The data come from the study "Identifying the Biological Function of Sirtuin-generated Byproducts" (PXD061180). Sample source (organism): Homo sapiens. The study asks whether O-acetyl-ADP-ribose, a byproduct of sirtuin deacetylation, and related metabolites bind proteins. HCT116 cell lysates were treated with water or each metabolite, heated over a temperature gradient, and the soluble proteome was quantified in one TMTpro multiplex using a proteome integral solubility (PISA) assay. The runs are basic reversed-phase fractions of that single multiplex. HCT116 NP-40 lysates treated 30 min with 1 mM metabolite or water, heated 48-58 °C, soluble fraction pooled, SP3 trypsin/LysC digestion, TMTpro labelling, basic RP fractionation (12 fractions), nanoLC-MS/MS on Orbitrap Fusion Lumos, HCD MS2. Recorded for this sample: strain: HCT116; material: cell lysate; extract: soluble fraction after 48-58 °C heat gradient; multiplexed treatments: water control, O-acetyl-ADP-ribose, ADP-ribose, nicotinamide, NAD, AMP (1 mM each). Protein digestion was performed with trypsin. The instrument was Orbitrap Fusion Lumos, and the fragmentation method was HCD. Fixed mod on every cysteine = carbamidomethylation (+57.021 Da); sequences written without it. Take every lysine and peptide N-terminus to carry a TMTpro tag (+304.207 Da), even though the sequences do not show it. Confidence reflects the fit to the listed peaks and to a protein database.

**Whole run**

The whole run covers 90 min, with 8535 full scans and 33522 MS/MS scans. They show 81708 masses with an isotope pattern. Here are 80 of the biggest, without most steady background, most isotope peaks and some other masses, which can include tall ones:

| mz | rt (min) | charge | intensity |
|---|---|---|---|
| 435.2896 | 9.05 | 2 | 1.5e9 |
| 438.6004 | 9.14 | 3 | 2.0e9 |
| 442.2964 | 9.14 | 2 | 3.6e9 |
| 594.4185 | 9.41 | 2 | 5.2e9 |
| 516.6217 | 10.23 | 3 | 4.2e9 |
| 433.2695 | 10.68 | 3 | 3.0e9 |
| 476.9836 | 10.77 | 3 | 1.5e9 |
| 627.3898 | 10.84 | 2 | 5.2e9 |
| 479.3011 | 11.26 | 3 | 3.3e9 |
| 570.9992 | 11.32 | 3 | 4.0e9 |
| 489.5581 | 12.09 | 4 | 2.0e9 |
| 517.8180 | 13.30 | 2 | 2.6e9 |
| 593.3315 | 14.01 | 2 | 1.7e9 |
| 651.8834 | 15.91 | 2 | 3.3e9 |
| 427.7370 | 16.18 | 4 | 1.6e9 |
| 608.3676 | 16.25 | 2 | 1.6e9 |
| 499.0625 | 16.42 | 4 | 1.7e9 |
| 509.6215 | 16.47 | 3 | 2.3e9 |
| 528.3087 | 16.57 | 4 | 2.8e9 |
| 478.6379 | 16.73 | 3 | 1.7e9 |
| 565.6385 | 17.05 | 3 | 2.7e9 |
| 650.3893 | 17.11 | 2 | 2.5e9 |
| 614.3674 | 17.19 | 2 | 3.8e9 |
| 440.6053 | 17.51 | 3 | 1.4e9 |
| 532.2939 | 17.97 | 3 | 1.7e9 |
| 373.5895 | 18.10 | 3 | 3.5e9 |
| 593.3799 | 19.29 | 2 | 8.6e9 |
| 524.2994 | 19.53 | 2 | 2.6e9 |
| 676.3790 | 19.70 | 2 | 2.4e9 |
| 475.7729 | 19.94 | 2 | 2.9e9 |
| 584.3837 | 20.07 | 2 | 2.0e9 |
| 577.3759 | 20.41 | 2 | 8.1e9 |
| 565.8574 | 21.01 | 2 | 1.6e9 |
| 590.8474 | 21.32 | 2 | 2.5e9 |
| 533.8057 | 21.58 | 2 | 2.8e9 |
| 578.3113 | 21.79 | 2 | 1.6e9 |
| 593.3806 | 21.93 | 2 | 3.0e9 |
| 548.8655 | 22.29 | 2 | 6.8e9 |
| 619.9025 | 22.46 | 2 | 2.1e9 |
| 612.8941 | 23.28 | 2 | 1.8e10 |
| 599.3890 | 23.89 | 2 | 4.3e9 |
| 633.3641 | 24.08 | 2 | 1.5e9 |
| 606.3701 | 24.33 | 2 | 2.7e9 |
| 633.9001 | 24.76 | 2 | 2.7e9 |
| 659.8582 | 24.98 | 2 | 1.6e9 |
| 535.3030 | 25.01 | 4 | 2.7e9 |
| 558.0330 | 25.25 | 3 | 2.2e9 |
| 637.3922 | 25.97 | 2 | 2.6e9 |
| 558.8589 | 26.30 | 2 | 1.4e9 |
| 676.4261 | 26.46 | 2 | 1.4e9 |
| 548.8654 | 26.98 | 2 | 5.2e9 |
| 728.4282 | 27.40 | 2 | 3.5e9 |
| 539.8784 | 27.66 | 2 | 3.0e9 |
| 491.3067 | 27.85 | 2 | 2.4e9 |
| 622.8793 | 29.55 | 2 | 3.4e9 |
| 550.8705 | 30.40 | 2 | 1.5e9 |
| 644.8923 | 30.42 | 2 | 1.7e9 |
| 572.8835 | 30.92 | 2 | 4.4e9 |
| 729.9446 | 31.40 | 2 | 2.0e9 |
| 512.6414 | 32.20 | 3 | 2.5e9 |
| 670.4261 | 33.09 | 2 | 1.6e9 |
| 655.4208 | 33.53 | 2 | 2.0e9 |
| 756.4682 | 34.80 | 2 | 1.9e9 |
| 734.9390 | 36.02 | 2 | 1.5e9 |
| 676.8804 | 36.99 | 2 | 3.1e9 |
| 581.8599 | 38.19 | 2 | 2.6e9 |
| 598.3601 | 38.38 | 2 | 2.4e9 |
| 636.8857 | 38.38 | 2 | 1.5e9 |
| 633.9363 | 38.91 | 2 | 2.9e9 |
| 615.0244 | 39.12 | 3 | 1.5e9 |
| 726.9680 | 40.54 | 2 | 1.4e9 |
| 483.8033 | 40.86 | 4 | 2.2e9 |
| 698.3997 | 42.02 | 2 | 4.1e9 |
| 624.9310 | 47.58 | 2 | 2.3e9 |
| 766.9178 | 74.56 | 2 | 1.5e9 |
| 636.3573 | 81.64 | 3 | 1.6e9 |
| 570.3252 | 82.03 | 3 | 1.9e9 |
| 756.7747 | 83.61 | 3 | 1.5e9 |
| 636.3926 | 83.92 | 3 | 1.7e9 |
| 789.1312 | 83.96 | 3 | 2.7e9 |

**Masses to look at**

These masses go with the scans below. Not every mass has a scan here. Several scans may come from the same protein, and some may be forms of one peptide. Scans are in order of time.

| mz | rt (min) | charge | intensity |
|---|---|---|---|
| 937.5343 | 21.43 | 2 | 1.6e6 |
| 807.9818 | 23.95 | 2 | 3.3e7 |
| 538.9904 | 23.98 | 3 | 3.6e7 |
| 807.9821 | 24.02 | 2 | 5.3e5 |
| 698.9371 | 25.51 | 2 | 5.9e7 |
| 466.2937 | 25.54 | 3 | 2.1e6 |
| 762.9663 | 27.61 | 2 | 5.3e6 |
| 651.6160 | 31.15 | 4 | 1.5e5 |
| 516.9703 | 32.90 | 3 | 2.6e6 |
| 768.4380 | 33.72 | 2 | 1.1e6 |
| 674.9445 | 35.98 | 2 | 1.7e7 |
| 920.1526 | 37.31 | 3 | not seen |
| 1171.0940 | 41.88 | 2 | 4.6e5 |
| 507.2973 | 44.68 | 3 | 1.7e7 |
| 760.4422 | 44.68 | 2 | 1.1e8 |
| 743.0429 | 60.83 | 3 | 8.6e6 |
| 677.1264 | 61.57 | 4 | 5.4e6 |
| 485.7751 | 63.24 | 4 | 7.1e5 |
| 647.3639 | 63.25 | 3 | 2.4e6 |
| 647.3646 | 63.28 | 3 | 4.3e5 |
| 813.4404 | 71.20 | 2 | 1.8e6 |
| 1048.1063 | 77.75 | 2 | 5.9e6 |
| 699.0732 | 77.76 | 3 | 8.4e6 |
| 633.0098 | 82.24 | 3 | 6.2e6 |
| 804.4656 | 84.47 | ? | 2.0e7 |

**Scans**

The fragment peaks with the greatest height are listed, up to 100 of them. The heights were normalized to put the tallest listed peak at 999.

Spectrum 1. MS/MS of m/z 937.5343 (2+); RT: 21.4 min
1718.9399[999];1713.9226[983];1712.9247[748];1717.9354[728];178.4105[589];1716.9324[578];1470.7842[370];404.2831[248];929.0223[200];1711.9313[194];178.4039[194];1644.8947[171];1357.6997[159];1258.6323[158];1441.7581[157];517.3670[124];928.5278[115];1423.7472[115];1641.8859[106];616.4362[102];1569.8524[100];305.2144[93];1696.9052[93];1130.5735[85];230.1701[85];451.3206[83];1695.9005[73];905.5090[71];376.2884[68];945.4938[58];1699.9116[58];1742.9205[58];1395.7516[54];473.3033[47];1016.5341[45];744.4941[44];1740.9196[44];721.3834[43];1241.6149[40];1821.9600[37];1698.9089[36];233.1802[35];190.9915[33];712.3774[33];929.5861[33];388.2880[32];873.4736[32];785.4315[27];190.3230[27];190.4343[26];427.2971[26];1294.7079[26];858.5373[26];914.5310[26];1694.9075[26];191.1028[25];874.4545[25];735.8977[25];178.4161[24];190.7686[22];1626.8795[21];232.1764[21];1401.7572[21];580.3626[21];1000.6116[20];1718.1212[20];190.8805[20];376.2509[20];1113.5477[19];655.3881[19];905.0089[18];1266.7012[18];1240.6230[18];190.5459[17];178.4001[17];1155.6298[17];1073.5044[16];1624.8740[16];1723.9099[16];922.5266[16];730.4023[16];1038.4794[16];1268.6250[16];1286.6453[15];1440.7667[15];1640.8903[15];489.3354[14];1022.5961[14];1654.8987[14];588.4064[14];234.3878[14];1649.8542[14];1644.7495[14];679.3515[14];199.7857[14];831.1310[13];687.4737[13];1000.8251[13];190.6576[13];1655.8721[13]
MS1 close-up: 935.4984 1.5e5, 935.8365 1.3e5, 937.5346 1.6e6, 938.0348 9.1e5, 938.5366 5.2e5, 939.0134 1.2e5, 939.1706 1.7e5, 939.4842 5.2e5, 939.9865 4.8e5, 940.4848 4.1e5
Annotated peaks: no ion series assigned
Possible peptides: unidentified

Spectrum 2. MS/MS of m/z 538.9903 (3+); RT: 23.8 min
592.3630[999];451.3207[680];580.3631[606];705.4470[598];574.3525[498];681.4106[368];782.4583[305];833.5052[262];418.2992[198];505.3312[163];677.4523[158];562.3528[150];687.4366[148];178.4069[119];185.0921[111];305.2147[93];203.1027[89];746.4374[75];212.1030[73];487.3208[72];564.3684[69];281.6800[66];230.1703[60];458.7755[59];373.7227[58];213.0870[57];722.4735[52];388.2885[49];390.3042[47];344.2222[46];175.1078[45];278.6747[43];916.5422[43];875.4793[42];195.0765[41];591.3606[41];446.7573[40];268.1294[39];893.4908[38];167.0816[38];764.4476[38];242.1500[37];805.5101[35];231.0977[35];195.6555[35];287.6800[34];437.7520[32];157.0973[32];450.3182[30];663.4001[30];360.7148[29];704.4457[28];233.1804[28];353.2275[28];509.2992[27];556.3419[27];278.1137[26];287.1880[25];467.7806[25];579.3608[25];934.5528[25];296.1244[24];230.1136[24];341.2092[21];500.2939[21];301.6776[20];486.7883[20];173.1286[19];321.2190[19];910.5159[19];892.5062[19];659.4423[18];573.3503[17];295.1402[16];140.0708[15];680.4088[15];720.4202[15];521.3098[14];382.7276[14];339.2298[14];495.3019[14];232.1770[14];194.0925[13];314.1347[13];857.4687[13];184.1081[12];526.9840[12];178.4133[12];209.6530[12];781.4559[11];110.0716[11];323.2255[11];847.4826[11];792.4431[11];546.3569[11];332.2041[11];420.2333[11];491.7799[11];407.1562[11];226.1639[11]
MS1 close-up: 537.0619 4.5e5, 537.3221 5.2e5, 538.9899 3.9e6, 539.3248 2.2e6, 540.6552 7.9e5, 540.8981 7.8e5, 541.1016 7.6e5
Annotated peaks: 592.3630 is b3+, 451.3207 is y1+, 580.3631 is y2+, 705.4470 is b4+, 574.3525 is b3-H2O+, 681.4106 is y3+, 782.4583 is y4+, 833.5052 is b5+, 418.2992 is b1+, 505.3312 is b2+, 677.4523 is a4+, 562.3528 is y2-H2O+, 687.4366 is b4-H2O+, 185.0921 is TT-H2O internal, 305.2147 is tag ion, 203.1027 is TT internal, 212.1030 is QT-H2O internal, 487.3208 is b2-H2O+, 564.3684 is a3+, 281.6800 is y2-H2O++, 213.0870 is TE-H2O internal, 390.3042 is a1+, 175.1078 is TT-CO internal, 916.5422 is b6-H2O+, 446.7573 is y5-H2O++, 893.4908 is y5-NH3+, 764.4476 is y4-H2O+, 242.1500 is LQ internal, 805.5101 is a5+, 231.0977 is TE internal, 663.4001 is y3-H2O+, 934.5528 is b6+, 230.1136 is QT internal, 341.2092 is y3++, 910.5159 is y5+, 892.5062 is y5-H2O+, 382.7276 is y4-H2O++, 332.2041 is y3-H2O++, 226.1639 is y1++
Possible peptides:
#1 ISSLQTTEK, high
Protein: Integrin alpha-V (ITGAV, P06756)

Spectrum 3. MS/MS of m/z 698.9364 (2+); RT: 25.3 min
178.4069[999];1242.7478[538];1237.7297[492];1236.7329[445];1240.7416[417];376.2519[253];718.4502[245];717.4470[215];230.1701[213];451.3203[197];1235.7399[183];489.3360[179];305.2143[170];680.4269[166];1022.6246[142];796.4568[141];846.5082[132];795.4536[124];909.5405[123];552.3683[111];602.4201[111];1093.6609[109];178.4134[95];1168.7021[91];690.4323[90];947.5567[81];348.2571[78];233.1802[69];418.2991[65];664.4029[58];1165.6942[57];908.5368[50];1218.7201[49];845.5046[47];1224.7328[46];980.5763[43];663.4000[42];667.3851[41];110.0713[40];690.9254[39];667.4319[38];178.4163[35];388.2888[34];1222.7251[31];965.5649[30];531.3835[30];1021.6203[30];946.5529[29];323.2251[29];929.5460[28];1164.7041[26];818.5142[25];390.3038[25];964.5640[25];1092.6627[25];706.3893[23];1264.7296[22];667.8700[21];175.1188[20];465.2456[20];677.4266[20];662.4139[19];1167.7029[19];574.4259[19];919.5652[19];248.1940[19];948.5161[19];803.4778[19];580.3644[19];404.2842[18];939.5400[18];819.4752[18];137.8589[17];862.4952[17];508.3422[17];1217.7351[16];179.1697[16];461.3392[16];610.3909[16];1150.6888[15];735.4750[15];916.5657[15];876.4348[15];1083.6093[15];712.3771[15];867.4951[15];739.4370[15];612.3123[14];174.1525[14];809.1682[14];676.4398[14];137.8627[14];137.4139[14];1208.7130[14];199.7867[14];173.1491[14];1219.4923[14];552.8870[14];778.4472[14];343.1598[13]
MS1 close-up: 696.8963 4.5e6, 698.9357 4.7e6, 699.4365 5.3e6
Annotated peaks: 376.2519 is b1+, 717.4470 is b4+, 451.3203 is y1+, 489.3360 is b2+, 305.2143 is tag ion, 680.4269 is y3+, 795.4536 is y4+, 552.3683 is y2+, 602.4201 is b3+, 348.2571 is a1+, 908.5368 is y5+, 845.5046 is b5+, 663.4000 is y3-NH3+, 1021.6203 is y6+, 946.5529 is b6+, 662.4139 is y3-H2O+, 574.4259 is a3+, 461.3392 is a2+
Possible peptides:
#1 ALLDQTK, high
Protein: Talin-1 (TLN1, Q9Y490)

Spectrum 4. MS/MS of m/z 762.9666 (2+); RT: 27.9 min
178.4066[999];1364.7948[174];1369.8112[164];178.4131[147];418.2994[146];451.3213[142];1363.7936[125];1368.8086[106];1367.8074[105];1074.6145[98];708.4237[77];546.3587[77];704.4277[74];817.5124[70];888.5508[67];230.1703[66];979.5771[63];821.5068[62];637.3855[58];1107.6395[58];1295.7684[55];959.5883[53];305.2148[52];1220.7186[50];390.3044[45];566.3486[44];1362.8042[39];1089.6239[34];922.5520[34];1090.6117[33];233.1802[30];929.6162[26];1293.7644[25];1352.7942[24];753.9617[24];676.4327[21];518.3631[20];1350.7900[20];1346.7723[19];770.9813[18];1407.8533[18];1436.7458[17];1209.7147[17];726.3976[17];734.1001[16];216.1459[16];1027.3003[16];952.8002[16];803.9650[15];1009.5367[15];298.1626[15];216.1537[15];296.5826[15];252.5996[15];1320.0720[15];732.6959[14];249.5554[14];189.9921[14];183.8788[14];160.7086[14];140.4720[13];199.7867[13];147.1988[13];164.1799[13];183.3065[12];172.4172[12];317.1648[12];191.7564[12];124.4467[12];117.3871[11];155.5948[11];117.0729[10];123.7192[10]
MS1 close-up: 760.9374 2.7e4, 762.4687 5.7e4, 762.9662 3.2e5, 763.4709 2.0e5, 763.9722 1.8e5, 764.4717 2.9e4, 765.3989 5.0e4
Annotated peaks: 418.2994 is b1+, 451.3213 is y1+, 1074.6145 is b8+, 708.4237 is y4+, 546.3587 is b2+, 704.4277 is b4+, 817.5124 is b5+, 888.5508 is b6+, 979.5771 is y7+, 821.5068 is y5+, 637.3855 is y3+, 1107.6395 is y8+, 959.5883 is b7+, 305.2148 is tag ion, 390.3044 is a1+, 566.3486 is y2+, 1089.6239 is y8-H2O+, 922.5520 is y6+, 1090.6117 is y8-NH3+, 753.9617 is parent-H2O++, 676.4327 is a4+, 518.3631 is a2+
Possible peptides:
#1 LQGTLAADK, high
Protein: Probable tRNA(His) guanylyltransferase (THG1L, Q9NWX6)

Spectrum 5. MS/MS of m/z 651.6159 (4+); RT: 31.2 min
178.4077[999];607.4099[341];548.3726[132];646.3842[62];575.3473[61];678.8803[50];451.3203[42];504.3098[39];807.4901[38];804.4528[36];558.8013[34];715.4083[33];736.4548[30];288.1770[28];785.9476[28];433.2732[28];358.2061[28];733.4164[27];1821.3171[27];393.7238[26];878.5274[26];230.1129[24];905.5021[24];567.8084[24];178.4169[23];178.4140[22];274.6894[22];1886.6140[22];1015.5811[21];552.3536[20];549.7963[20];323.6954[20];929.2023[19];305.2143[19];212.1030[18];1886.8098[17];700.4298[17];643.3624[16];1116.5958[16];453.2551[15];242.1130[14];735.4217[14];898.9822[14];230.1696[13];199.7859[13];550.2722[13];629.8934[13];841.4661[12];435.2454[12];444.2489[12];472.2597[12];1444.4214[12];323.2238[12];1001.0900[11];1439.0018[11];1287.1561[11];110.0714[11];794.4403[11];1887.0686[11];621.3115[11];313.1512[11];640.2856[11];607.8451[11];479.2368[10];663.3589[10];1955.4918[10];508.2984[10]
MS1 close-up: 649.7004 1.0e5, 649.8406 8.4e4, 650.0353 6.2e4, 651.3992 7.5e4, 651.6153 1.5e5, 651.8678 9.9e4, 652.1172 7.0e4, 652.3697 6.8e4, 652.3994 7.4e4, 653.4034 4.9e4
Annotated peaks: 548.3726 is y2+, 646.3842 is b4+, 575.3473 is b3+, 678.8803 is y11++, 451.3203 is y1+, 504.3098 is b2+, 807.4901 is y5+, 804.4528 is b6+, 715.4083 is b5-H2O+, 736.4548 is y4+, 785.9476 is y13++, 433.2732 is b1+, 733.4164 is b5+, 878.5274 is y6+, 230.1129 is AAS internal, 905.5021 is b7+, 274.6894 is y2++, 1015.5811 is y7+, 305.2143 is tag ion, 212.1030 is AAS-H2O internal, 643.3624 is y10++, 1116.5958 is b9-H2O+, 735.4217 is y12++, 898.9822 is b16++, 841.4661 is y14-NH3++, 444.2489 is TQTI internal, 110.0714 is imm H, 607.8451 is y9++, 508.2984 is y7++
Possible peptides:
#1 QAAASATQTIAAAQHAASTPK, high
Protein: Talin-1 (TLN1, Q9Y490)

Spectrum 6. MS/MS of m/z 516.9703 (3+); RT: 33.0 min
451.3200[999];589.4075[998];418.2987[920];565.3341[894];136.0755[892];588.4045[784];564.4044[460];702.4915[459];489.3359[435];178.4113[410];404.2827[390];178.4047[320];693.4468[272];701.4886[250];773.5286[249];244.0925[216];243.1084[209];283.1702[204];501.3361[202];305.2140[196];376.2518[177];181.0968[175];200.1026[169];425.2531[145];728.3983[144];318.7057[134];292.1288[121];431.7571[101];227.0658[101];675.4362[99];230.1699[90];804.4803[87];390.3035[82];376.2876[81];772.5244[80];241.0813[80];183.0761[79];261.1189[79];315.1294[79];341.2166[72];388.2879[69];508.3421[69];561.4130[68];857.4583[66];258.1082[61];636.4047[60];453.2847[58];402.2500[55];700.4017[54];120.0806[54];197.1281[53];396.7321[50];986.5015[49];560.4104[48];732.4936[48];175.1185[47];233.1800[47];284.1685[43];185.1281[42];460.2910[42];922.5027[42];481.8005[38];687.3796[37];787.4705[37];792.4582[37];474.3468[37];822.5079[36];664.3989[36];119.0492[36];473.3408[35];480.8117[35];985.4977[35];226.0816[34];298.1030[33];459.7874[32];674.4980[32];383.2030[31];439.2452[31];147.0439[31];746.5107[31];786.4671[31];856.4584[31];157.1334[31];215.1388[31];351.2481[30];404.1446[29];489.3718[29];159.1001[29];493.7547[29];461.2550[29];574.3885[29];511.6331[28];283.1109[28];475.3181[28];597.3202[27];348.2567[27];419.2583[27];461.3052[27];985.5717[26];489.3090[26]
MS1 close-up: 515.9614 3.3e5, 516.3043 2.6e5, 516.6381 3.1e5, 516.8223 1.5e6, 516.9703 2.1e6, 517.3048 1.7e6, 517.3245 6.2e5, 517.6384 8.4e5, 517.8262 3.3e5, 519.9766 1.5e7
Annotated peaks: 451.3200 is y1+, 418.2987 is b1+, 565.3341 is b2+, 136.0755 is imm Y, 564.4044 is y2+, 693.4468 is y3+, 501.3361 is b2-CH4SO+, 305.2140 is tag ion, 728.3983 is b3+, 675.4362 is y3-H2O+, 804.4803 is y4-NH3+, 390.3035 is a1+, 402.2500 is y4-H2O++, 700.4017 is a3+, 792.4582 is b4-CH4SO+, 664.3989 is b3-CH4SO+, 985.4977 is b5+, 856.4584 is b4+
Possible peptides:
#1 LM(ox)YQELK, high
Protein: 5'-3' exonuclease PLD3 (PLD3, Q8IV08)

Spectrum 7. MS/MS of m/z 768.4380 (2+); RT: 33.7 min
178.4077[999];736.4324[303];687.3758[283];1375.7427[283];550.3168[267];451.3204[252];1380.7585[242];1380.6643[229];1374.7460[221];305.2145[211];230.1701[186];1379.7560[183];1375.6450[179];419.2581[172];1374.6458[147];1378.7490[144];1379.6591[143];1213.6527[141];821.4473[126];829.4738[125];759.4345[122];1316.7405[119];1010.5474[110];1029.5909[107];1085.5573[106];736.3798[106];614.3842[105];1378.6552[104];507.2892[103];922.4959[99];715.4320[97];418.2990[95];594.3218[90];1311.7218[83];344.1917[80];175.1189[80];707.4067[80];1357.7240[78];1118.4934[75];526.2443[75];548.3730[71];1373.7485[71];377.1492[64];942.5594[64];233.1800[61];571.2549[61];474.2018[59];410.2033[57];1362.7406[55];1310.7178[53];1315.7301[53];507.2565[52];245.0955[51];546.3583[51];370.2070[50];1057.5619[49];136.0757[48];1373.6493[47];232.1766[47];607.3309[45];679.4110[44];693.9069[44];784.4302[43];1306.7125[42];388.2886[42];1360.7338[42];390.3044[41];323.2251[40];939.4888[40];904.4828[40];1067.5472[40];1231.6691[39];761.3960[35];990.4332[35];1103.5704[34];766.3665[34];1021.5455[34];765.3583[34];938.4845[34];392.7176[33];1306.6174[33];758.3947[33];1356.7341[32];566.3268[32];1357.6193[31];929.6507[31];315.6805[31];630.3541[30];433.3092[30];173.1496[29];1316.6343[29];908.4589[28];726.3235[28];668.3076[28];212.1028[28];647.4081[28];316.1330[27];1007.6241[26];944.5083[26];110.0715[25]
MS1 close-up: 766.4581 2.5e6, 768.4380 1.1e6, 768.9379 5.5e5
Annotated peaks: 451.3204 is y1+, 305.2145 is tag ion, 821.4473 is b4+, 829.4738 is y4+, 759.4345 is parent-H2O++, 1029.5909 is y6+, 1085.5573 is b6+, 614.3842 is y2+, 507.2892 is b1+, 922.4959 is b5+, 715.4320 is y3+, 594.3218 is b2+, 707.4067 is b3+, 942.5594 is y5+, 1057.5619 is a6+, 136.0757 is imm Y, 679.4110 is a3+, 904.4828 is b5-H2O+, 1067.5472 is b6-H2O+, 566.3268 is a2+, 433.3092 is y1-H2O+
Possible peptides:
#1 W(ox)SLNTYK, fairly high
Protein: Arfaptin-1 (ARFIP1, P53367)

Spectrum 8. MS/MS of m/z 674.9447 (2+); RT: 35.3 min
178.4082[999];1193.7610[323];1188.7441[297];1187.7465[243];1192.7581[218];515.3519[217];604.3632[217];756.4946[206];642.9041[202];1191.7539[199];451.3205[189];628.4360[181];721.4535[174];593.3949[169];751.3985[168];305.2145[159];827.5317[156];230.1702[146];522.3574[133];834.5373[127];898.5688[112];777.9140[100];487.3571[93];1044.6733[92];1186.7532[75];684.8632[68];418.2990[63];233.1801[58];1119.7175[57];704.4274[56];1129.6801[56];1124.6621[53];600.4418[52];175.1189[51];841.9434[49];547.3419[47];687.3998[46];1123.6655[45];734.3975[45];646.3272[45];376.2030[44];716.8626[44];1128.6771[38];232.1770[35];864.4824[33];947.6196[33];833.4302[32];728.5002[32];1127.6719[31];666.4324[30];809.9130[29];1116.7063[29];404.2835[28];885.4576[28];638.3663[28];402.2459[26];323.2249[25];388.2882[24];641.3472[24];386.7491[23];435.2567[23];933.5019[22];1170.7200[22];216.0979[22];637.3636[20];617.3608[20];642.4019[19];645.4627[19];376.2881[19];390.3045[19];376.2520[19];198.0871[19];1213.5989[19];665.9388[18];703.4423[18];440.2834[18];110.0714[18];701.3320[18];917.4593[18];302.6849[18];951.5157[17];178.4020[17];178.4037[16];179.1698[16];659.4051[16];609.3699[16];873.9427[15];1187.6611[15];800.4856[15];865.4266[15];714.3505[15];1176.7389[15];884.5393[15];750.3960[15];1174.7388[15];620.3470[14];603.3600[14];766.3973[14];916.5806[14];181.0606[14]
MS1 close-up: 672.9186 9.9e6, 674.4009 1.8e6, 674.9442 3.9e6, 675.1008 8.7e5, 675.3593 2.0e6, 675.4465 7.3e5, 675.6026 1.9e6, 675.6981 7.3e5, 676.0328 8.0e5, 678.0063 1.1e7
Annotated peaks: 515.3519 is b2+, 756.4946 is b4+, 451.3205 is y1+, 628.4360 is b3+, 721.4535 is y4+, 593.3949 is y3+, 305.2145 is tag ion, 827.5317 is b5+, 522.3574 is y2+, 834.5373 is y5+, 898.5688 is b6+, 487.3571 is a2+, 704.4274 is y4-NH3+, 600.4418 is a3+, 947.6196 is y6+, 728.5002 is a4+, 666.4324 is parent-NH3++, 665.9388 is parent-H2O++, 703.4423 is y4-H2O+
Possible peptides:
#1 PLLQAAK, high
Protein: Talin-1 (TLN1, Q9Y490) (or a close relative)

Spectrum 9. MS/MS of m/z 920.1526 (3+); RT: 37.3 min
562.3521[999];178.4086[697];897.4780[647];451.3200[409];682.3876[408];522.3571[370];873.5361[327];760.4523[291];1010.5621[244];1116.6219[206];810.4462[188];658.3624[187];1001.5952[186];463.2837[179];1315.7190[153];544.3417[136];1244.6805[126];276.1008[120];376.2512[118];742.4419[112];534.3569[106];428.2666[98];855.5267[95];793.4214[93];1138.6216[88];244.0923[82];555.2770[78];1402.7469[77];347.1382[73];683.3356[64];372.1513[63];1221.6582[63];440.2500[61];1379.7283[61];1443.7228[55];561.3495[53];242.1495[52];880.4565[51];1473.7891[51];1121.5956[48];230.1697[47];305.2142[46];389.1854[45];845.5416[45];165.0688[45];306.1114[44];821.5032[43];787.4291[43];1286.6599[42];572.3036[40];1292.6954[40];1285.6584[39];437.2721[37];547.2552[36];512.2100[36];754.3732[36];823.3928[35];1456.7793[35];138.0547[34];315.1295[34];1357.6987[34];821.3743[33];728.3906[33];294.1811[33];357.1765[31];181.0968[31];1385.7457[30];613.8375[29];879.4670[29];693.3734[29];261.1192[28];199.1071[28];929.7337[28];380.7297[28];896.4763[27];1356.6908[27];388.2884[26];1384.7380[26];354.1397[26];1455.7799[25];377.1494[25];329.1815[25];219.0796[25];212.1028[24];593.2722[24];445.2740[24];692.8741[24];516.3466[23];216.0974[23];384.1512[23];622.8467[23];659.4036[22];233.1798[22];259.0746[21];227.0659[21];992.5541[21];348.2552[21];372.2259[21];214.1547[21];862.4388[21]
Annotated peaks: 562.3521 is b3+, 897.4780 is y5+, 451.3200 is y1+, 682.3876 is y3+, 522.3571 is y2+, 873.5361 is b6+, 760.4523 is b5+, 1010.5621 is y6+, 1116.6219 is b8+, 810.4462 is y4+, 1001.5952 is b7+, 463.2837 is b2+, 1315.7190 is b10+, 544.3417 is b3-H2O+, 1244.6805 is b9+, 276.1008 is M(ox)Q internal, 376.2512 is b1+, 742.4419 is b5-H2O+, 534.3569 is a3+, 855.5267 is b6-H2O+, 793.4214 is y4-NH3+, 1138.6216 is y7+, 244.0923 is QD internal, 555.2770 is PTIQD internal, 1402.7469 is b11+, 347.1382 is AM(ox)Q internal, 683.3356 is PTIQDQ internal, 372.1513 is QDQ internal, 1221.6582 is y8-CH4SO+, 440.2500 is PTIQ internal, 1379.7283 is parent++, 1443.7228 is y10+, 242.1495 is IQ internal, 880.4565 is y5-NH3+, 1473.7891 is b12+, 1121.5956 is y7-NH3+, 305.2142 is tag ion, 389.1854 is M(ox)QL internal, 845.5416 is a6+, 306.1114 is SAM(ox) internal, 1286.6599 is y8+ iso1, 1292.6954 is y9-CH4SO+, 1285.6584 is y8+, 1456.7793 is b12-H2O+ iso1, 315.1295 is DQA internal, 1357.6987 is y9+ iso1, 357.1765 is IQD internal, 181.0968 is PT-H2O internal, 1385.7457 is b11-H2O+ iso1, 879.4670 is y5-H2O+, 199.1071 is PT internal, 1356.6908 is y9+, 1384.7380 is b11-H2O+, 1455.7799 is b12-H2O+, 377.1494 is ASAM(ox) internal, 329.1815 is QLS internal, 219.0796 is AM(ox) internal, 445.2740 is b2-H2O+, 216.0974 is SQ internal, 659.4036 is b4+, 992.5541 is y6-H2O+, 348.2552 is a1+, 214.1547 is IQ-CO internal
Possible peptides:
#1 ASVPTIQDQASAM(ox)QLSQCAK, high
Protein: Talin-1 (TLN1, Q9Y490)

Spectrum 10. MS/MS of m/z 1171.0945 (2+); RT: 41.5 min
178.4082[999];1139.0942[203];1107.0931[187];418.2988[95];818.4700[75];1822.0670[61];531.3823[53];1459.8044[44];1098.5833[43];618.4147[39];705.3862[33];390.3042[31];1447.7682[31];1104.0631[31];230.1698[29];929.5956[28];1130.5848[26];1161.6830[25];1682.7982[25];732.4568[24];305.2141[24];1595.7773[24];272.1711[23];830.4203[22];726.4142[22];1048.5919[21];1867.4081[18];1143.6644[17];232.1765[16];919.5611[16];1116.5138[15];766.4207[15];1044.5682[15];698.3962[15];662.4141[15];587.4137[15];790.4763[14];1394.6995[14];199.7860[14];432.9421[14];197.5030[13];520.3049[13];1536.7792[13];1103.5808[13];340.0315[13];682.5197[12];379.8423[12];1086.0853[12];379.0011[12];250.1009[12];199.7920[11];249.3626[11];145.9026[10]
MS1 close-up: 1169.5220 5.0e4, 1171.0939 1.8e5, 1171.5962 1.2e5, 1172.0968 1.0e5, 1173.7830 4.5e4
Annotated peaks: 1139.0942 is parent-CH4SO++, 418.2988 is b1+, 531.3823 is b2+, 618.4147 is b3+, 390.3042 is a1+, 1447.7682 is b11+, 1161.6830 is b8+, 732.4568 is b4+, 305.2141 is tag ion, 272.1711 is y2+, 830.4203 is y7-CH4SO+, 1048.5919 is b7+, 1143.6644 is b8-H2O+, 1116.5138 is y10-CH4SO+
Possible peptides:
#1 LLSNSQTLGNDM(ox)LM(ox)NTPR, fairly high
Protein: TIMELESS-interacting protein (TIPIN, Q9BVW5)

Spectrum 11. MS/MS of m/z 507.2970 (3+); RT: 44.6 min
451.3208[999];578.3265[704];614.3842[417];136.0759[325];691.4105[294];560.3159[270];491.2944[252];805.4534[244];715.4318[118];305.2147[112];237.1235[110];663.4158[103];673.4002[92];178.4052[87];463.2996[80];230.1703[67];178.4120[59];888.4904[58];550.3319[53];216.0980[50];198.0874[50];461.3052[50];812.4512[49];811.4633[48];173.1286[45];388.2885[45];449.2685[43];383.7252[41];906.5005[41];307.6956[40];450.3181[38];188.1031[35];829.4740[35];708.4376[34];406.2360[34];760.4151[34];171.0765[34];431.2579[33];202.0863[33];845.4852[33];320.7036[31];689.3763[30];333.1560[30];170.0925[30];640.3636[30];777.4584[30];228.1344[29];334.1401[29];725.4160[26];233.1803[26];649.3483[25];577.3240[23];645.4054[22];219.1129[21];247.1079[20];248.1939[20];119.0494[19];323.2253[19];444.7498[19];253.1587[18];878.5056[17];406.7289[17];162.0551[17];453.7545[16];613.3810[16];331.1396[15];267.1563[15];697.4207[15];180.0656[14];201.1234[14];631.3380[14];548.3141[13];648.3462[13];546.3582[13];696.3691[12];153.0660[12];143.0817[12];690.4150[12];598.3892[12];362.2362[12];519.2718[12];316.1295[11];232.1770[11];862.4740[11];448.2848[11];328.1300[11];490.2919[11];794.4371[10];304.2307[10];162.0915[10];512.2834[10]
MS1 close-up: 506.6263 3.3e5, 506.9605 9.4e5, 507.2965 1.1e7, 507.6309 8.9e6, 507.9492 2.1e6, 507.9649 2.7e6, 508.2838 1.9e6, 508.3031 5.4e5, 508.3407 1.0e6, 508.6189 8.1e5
Relative to scan 7, this peptide measures about 15.99 Da lighter. Shared peaks include that scan's y1+, y2+, y3+ and y4+. Shifted by that mass: that scan's b1+ to 491.2944, b2+ to 578.3265, b3+ to 691.4105, b4+ to 805.4534, b5+ to 906.5005.
Annotated peaks: 451.3208 is y1+, 578.3265 is b2+, 614.3842 is y2+, 136.0759 is imm Y, 691.4105 is b3+, 560.3159 is b2-H2O+, 491.2944 is b1+, 805.4534 is b4+, 715.4318 is y3+, 305.2147 is tag ion, 663.4158 is a3+, 673.4002 is b3-H2O+, 463.2996 is a1+, 888.4904 is b5-H2O+, 550.3319 is a2+, 216.0980 is NT internal, 198.0874 is NT-H2O internal, 812.4512 is y4-NH3+, 811.4633 is y4-H2O+, 173.1286 is SL-CO internal, 906.5005 is b5+, 307.6956 is y2++, 188.1031 is NT-CO internal, 829.4740 is y4+, 406.2360 is y4-H2O++, 777.4584 is a4+, 228.1344 is LN internal, 878.5056 is a5+, 406.7289 is y4-NH3++, 697.4207 is y3-H2O+, 201.1234 is SL internal
Possible peptides:
#1 WSLNTYK, high
Protein: Arfaptin-1 (ARFIP1, P53367)

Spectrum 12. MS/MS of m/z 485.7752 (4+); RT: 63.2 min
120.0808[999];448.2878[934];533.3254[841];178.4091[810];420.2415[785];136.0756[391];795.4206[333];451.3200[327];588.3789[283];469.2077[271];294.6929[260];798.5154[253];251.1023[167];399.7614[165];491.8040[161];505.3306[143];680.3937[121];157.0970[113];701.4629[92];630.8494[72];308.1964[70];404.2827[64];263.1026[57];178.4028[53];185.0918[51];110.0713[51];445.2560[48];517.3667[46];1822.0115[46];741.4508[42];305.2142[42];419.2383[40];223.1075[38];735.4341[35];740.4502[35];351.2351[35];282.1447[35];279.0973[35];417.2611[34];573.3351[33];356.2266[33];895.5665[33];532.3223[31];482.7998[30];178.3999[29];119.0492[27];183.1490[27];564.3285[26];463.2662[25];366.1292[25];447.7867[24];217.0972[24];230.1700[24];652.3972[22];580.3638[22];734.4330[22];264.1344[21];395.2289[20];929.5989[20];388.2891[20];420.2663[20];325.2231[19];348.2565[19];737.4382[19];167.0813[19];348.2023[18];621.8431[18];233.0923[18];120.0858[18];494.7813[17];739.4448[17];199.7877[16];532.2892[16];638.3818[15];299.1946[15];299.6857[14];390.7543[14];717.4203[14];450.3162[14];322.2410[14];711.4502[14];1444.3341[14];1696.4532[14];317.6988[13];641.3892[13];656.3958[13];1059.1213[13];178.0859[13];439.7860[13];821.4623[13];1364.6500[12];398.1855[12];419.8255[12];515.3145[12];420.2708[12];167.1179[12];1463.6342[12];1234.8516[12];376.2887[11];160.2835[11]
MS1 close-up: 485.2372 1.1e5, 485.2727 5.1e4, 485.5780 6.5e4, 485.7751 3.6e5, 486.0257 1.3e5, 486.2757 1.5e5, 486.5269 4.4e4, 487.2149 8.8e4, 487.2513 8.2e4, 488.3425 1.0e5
Annotated peaks: 120.0808 is imm F, 448.2878 is y5++, 533.3254 is b2+, 420.2415 is b1+, 136.0756 is imm Y, 795.4206 is b4+, 451.3200 is y1+, 588.3789 is y2+, 294.6929 is y2++, 798.5154 is y4+, 251.1023 is YS internal, 399.7614 is y4++, 491.8040 is y6++, 505.3306 is a2+, 680.3937 is b3+, 157.0970 is SP-CO internal, 701.4629 is y3+, 630.8494 is y8++, 308.1964 is PPL internal, 263.1026 is FD internal, 185.0918 is SP internal, 110.0713 is imm H, 445.2560 is PPLH internal, 305.2142 is tag ion, 223.1075 is YS-CO internal, 351.2351 is y3++, 282.1447 is SPP internal, 279.0973 is DY internal, 573.3351 is y7++, 895.5665 is y5+, 482.7998 is y6-H2O++, 564.3285 is y7-H2O++, 366.1292 is DYS internal, 652.3972 is a3+, 264.1344 is SPP-H2O internal, 395.2289 is SPPL internal, 167.0813 is SP-H2O internal, 348.2023 is PLH internal, 621.8431 is y8-H2O++, 233.0923 is YS-H2O internal, 299.1946 is y5+++, 515.3145 is b2-H2O+
Possible peptides:
#1 DLFDYSPPLHK, high
Protein: Bcl-2-associated transcription factor 1 (BCLAF1, Q9NYF8)

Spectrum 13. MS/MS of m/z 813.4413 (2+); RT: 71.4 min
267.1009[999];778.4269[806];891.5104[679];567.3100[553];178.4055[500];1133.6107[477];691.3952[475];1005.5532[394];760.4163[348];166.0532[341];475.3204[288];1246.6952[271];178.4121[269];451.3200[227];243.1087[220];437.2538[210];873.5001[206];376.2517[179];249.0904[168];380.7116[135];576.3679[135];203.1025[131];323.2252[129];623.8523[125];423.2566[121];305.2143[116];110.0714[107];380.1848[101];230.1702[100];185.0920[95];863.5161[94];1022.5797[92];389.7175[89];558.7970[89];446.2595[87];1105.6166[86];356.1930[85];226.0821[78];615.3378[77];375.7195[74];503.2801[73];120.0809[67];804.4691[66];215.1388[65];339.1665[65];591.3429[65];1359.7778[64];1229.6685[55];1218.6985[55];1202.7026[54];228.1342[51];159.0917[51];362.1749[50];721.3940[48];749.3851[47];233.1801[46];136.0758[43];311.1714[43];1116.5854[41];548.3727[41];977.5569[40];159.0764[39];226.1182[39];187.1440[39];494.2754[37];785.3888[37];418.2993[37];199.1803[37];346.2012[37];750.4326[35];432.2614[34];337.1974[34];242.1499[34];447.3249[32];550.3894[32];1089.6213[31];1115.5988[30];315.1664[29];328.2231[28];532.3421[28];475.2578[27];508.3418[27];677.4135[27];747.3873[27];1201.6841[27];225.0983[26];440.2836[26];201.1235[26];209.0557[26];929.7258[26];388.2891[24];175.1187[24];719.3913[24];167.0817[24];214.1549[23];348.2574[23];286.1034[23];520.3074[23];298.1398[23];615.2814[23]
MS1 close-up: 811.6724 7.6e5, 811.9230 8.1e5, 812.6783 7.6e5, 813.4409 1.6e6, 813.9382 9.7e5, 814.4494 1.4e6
Annotated peaks: 267.1009 is y2+, 778.4269 is b5+, 891.5104 is b6+, 1133.6107 is b8+, 691.3952 is b4+, 1005.5532 is b7+, 760.4163 is b5-H2O+, 166.0532 is y1+, 475.3204 is b2+, 1246.6952 is b9+, 243.1087 is NQ internal, 873.5001 is b6-H2O+, 376.2517 is b1+, 249.0904 is y2-H2O+, 576.3679 is b3+, 203.1025 is y2-CH4SO+, 305.2143 is tag ion, 380.1848 is y3+, 863.5161 is a6+, 1105.6166 is a8+, 356.1930 is INQ internal, 215.1388 is IT internal, 1359.7778 is b10+, 1229.6685 is b9-NH3+, 1218.6985 is a9+, 228.1342 is IN internal, 362.1749 is y3-H2O+, 1116.5854 is b8-NH3+, 548.3727 is a3+, 977.5569 is a7+, 187.1440 is IT-CO internal, 750.4326 is a5+, 242.1499 is QL internal, 447.3249 is a2+, 1115.5988 is b8-H2O+, 315.1664 is SIN internal, 328.2231 is LIT internal, 475.2578 is y4-H2O+, 201.1235 is VT internal, 214.1549 is QL-CO internal, 348.2574 is a1+
Possible peptides:
#1 AVTDSINQLITM(ox), high
Protein: Talin-1 (TLN1, Q9Y490)

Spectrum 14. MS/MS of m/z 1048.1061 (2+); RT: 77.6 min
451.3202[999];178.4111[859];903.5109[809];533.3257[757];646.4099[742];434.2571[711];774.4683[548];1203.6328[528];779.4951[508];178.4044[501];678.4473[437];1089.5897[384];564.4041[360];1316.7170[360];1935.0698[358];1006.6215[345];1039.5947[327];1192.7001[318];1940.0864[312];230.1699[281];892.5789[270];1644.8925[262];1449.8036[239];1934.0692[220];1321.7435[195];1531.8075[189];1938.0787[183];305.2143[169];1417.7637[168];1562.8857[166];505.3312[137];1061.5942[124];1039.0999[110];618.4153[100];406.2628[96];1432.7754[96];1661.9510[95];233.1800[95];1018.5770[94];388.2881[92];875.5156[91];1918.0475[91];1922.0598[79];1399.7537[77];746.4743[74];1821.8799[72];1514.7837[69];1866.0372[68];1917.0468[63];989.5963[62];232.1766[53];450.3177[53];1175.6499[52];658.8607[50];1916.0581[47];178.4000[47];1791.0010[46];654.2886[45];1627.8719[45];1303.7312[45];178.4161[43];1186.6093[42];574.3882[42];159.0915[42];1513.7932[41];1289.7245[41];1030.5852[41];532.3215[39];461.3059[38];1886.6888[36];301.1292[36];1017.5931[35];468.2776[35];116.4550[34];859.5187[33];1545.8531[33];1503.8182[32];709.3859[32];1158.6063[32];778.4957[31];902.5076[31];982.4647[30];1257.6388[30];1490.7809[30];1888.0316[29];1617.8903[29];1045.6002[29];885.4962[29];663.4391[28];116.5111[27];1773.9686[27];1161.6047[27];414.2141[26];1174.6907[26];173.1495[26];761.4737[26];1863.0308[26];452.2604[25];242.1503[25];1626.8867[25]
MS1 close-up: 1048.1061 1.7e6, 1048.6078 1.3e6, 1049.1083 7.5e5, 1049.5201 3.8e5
Annotated peaks: 451.3202 is y1+, 903.5109 is b5+, 533.3257 is b2+, 646.4099 is b3+, 434.2571 is b1+, 774.4683 is b4+, 1203.6328 is b7+, 779.4951 is y4+, 678.4473 is y3+, 1089.5897 is b6+, 564.4041 is y2+, 1316.7170 is b8+, 1006.6215 is y6+, 1039.5947 is parent-NH3++, 1192.7001 is y7+, 892.5789 is y5+, 1644.8925 is b11+, 1449.8036 is y9+, 1321.7435 is y8+, 1531.8075 is b10+, 305.2143 is tag ion, 1417.7637 is b9+, 1562.8857 is y10+, 505.3312 is a2+, 1061.5942 is a6+, 1039.0999 is parent-H2O++, 618.4153 is a3+, 406.2628 is a1+, 1432.7754 is y9-NH3+, 1661.9510 is y11+, 875.5156 is a5+, 1399.7537 is b9-H2O+, 746.4743 is a4+, 1514.7837 is b10-NH3+, 989.5963 is y6-NH3+, 1627.8719 is b11-NH3+, 1303.7312 is y8-H2O+, 1186.6093 is b7-NH3+, 159.0915 is imm W, 1513.7932 is b10-H2O+, 301.1292 is WN internal, 1545.8531 is y10-NH3+, 1503.8182 is a10+, 885.4962 is b5-H2O+, 414.2141 is WNL internal, 1174.6907 is y7-H2O+, 242.1503 is IQ internal, 1626.8867 is b11-H2O+
Possible peptides:
#1 EVIQEWNLTNIK, high
Protein: Talin-1 (TLN1, Q9Y490)

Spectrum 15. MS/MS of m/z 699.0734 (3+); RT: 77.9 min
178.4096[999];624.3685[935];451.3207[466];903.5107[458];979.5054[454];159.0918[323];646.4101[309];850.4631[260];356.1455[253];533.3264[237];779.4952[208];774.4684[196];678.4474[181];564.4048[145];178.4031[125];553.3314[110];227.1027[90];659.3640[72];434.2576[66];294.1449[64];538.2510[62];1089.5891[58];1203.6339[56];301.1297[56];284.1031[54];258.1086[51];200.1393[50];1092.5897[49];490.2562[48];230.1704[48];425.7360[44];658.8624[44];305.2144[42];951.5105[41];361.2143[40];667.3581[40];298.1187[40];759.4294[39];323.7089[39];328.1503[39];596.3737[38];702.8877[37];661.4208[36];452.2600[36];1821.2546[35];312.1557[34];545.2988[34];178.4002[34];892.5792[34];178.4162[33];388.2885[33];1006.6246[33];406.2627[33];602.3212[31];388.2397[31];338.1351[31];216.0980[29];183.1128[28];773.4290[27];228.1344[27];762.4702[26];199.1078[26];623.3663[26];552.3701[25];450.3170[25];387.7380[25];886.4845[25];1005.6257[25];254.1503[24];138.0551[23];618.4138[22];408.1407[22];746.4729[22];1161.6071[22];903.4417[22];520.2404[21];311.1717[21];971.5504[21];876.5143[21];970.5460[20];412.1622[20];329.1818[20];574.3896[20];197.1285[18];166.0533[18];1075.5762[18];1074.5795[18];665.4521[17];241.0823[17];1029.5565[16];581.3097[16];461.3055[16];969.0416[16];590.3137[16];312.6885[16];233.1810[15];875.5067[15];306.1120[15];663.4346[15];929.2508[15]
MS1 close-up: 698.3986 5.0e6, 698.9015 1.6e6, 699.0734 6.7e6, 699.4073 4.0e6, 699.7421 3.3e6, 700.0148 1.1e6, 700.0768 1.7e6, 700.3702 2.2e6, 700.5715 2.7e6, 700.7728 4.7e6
The same neutral mass as scan 14, in a different charge state and at about the same time. Shared peaks include that scan's b6+, b7+, y1+, y2+, y3+, y4+, y5+ and y6+.
Annotated peaks: 451.3207 is y1+, 903.5107 is b5+, 159.0918 is imm W, 646.4101 is b3+, 533.3264 is b2+, 779.4952 is y4+, 774.4684 is b4+, 678.4474 is y3+, 564.4048 is y2+, 434.2576 is b1+, 1089.5891 is b6+, 1203.6339 is b7+, 305.2144 is tag ion, 661.4208 is y3-NH3+, 892.5792 is y5+, 1006.6246 is y6+, 406.2627 is a1+, 773.4290 is y10-NH3++, 762.4702 is y4-NH3+, 886.4845 is b5-NH3+, 618.4138 is a3+, 746.4729 is a4+, 311.1717 is NLT-H2O internal, 329.1818 is NLT internal
Possible peptides:
#1 EVIQEWNLTNIK, high
Protein: Talin-1 (TLN1, Q9Y490)

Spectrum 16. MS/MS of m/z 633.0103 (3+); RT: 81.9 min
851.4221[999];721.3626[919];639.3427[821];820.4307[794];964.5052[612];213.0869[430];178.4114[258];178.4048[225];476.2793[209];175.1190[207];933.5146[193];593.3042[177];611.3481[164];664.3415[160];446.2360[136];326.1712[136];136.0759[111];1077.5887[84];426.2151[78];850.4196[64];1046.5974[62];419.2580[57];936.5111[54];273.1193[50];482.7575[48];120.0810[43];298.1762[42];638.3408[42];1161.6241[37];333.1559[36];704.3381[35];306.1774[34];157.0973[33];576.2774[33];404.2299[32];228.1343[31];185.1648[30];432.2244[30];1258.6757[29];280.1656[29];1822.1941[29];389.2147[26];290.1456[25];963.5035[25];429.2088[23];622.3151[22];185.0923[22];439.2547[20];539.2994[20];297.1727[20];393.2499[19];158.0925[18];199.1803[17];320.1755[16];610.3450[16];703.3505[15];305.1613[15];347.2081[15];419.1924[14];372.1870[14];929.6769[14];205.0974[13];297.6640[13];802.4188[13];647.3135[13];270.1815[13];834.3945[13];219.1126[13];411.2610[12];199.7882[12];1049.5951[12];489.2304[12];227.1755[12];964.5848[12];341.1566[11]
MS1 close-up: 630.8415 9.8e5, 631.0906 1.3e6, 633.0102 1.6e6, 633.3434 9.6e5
Annotated peaks: 851.4221 is b5+, 721.3626 is y7+, 639.3427 is b3+, 820.4307 is y8+, 964.5052 is b6+, 213.0869 is PD internal, 476.2793 is b2+, 175.1190 is y1+, 933.5146 is y9+, 593.3042 is y5+, 611.3481 is a3+, 664.3415 is y6+, 446.2360 is y4+, 326.1712 is PDL internal, 136.0759 is imm Y, 1077.5887 is b7+, 1046.5974 is y10+, 419.2580 is b1+, 936.5111 is a6+, 273.1193 is y2-NH3+, 120.0810 is imm F, 1161.6241 is y11+, 333.1559 is GAFG internal, 704.3381 is y7-NH3+, 157.0973 is VG internal, 576.2774 is y5-NH3+, 228.1343 is VGA internal, 1258.6757 is y12+, 389.2147 is y3+, 290.1456 is y2+, 429.2088 is y4-NH3+, 622.3151 is b3-NH3+, 185.0923 is PD-CO internal, 439.2547 is PDLI internal, 158.0925 is y1-NH3+, 199.1803 is LI-CO internal, 703.3505 is y7-H2O+, 419.1924 is FGVD internal, 372.1870 is y3-NH3+, 205.0974 is FG internal, 802.4188 is y8-H2O+, 647.3135 is y6-NH3+, 270.1815 is IVG internal, 834.3945 is b5-NH3+, 219.1126 is AF internal, 1049.5951 is a7+, 489.2304 is YPDL internal, 227.1755 is LI internal
Possible peptides:
#1 NGYPDLIVGAFGVDR, high
Protein: Integrin alpha-V (ITGAV, P06756)

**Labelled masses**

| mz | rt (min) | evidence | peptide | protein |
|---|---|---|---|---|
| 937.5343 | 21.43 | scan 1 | unknown | - |
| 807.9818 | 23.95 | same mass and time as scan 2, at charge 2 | ISSLQTTEK | ITGAV |
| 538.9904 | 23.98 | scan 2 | ISSLQTTEK | ITGAV |
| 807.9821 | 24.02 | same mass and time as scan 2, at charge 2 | ISSLQTTEK | ITGAV |
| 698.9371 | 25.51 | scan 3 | ALLDQTK | TLN1 |
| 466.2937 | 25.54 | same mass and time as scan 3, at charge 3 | ALLDQTK | TLN1 |
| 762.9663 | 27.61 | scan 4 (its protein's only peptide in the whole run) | LQGTLAADK | THG1L (rests on one peptide) |
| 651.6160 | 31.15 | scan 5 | QAAASATQTIAAAQHAASTPK | TLN1 |
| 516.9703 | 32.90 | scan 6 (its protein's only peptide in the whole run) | LM(ox)YQELK | PLD3 (rests on one peptide) |
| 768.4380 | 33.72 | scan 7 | W(ox)SLNTYK | ARFIP1 |
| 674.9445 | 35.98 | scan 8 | PLLQAAK | TLN1 (or a close relative) |
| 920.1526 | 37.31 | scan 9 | ASVPTIQDQASAM(ox)QLSQCAK | TLN1 |
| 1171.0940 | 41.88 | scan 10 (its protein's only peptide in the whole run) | LLSNSQTLGNDM(ox)LM(ox)NTPR | TIPIN (rests on one peptide) |
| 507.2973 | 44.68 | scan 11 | WSLNTYK | ARFIP1 |
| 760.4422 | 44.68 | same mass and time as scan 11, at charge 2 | WSLNTYK | ARFIP1 |
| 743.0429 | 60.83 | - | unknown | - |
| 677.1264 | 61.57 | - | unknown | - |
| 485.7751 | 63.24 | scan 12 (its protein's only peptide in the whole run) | DLFDYSPPLHK | BCLAF1 (rests on one peptide) |
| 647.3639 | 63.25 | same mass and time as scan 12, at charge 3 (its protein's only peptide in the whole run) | DLFDYSPPLHK | BCLAF1 (rests on one peptide) |
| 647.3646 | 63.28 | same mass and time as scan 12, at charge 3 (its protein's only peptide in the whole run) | DLFDYSPPLHK | BCLAF1 (rests on one peptide) |
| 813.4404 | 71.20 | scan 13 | AVTDSINQLITM(ox) | TLN1 |
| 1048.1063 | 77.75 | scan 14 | EVIQEWNLTNIK | TLN1 |
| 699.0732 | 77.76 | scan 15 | EVIQEWNLTNIK | TLN1 |
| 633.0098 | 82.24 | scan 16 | NGYPDLIVGAFGVDR | ITGAV |
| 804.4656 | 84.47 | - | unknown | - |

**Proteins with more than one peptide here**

- Scans 2 and 16: 2 peptides of Integrin alpha-V (ITGAV, P06756). These scans cover residues 447-461 and 865-873 of its 1048 residues.
- Scans 3, 5, 8, 9, 13, 14 and 15: 6 peptides of Talin-1 (TLN1, Q9Y490). These scans cover residues 346-357, 607-613, 923-943, 1006-1025, 1341-1352 and 1760-1766 of its 2541 residues. 1 of the peptides could also come from a close relative.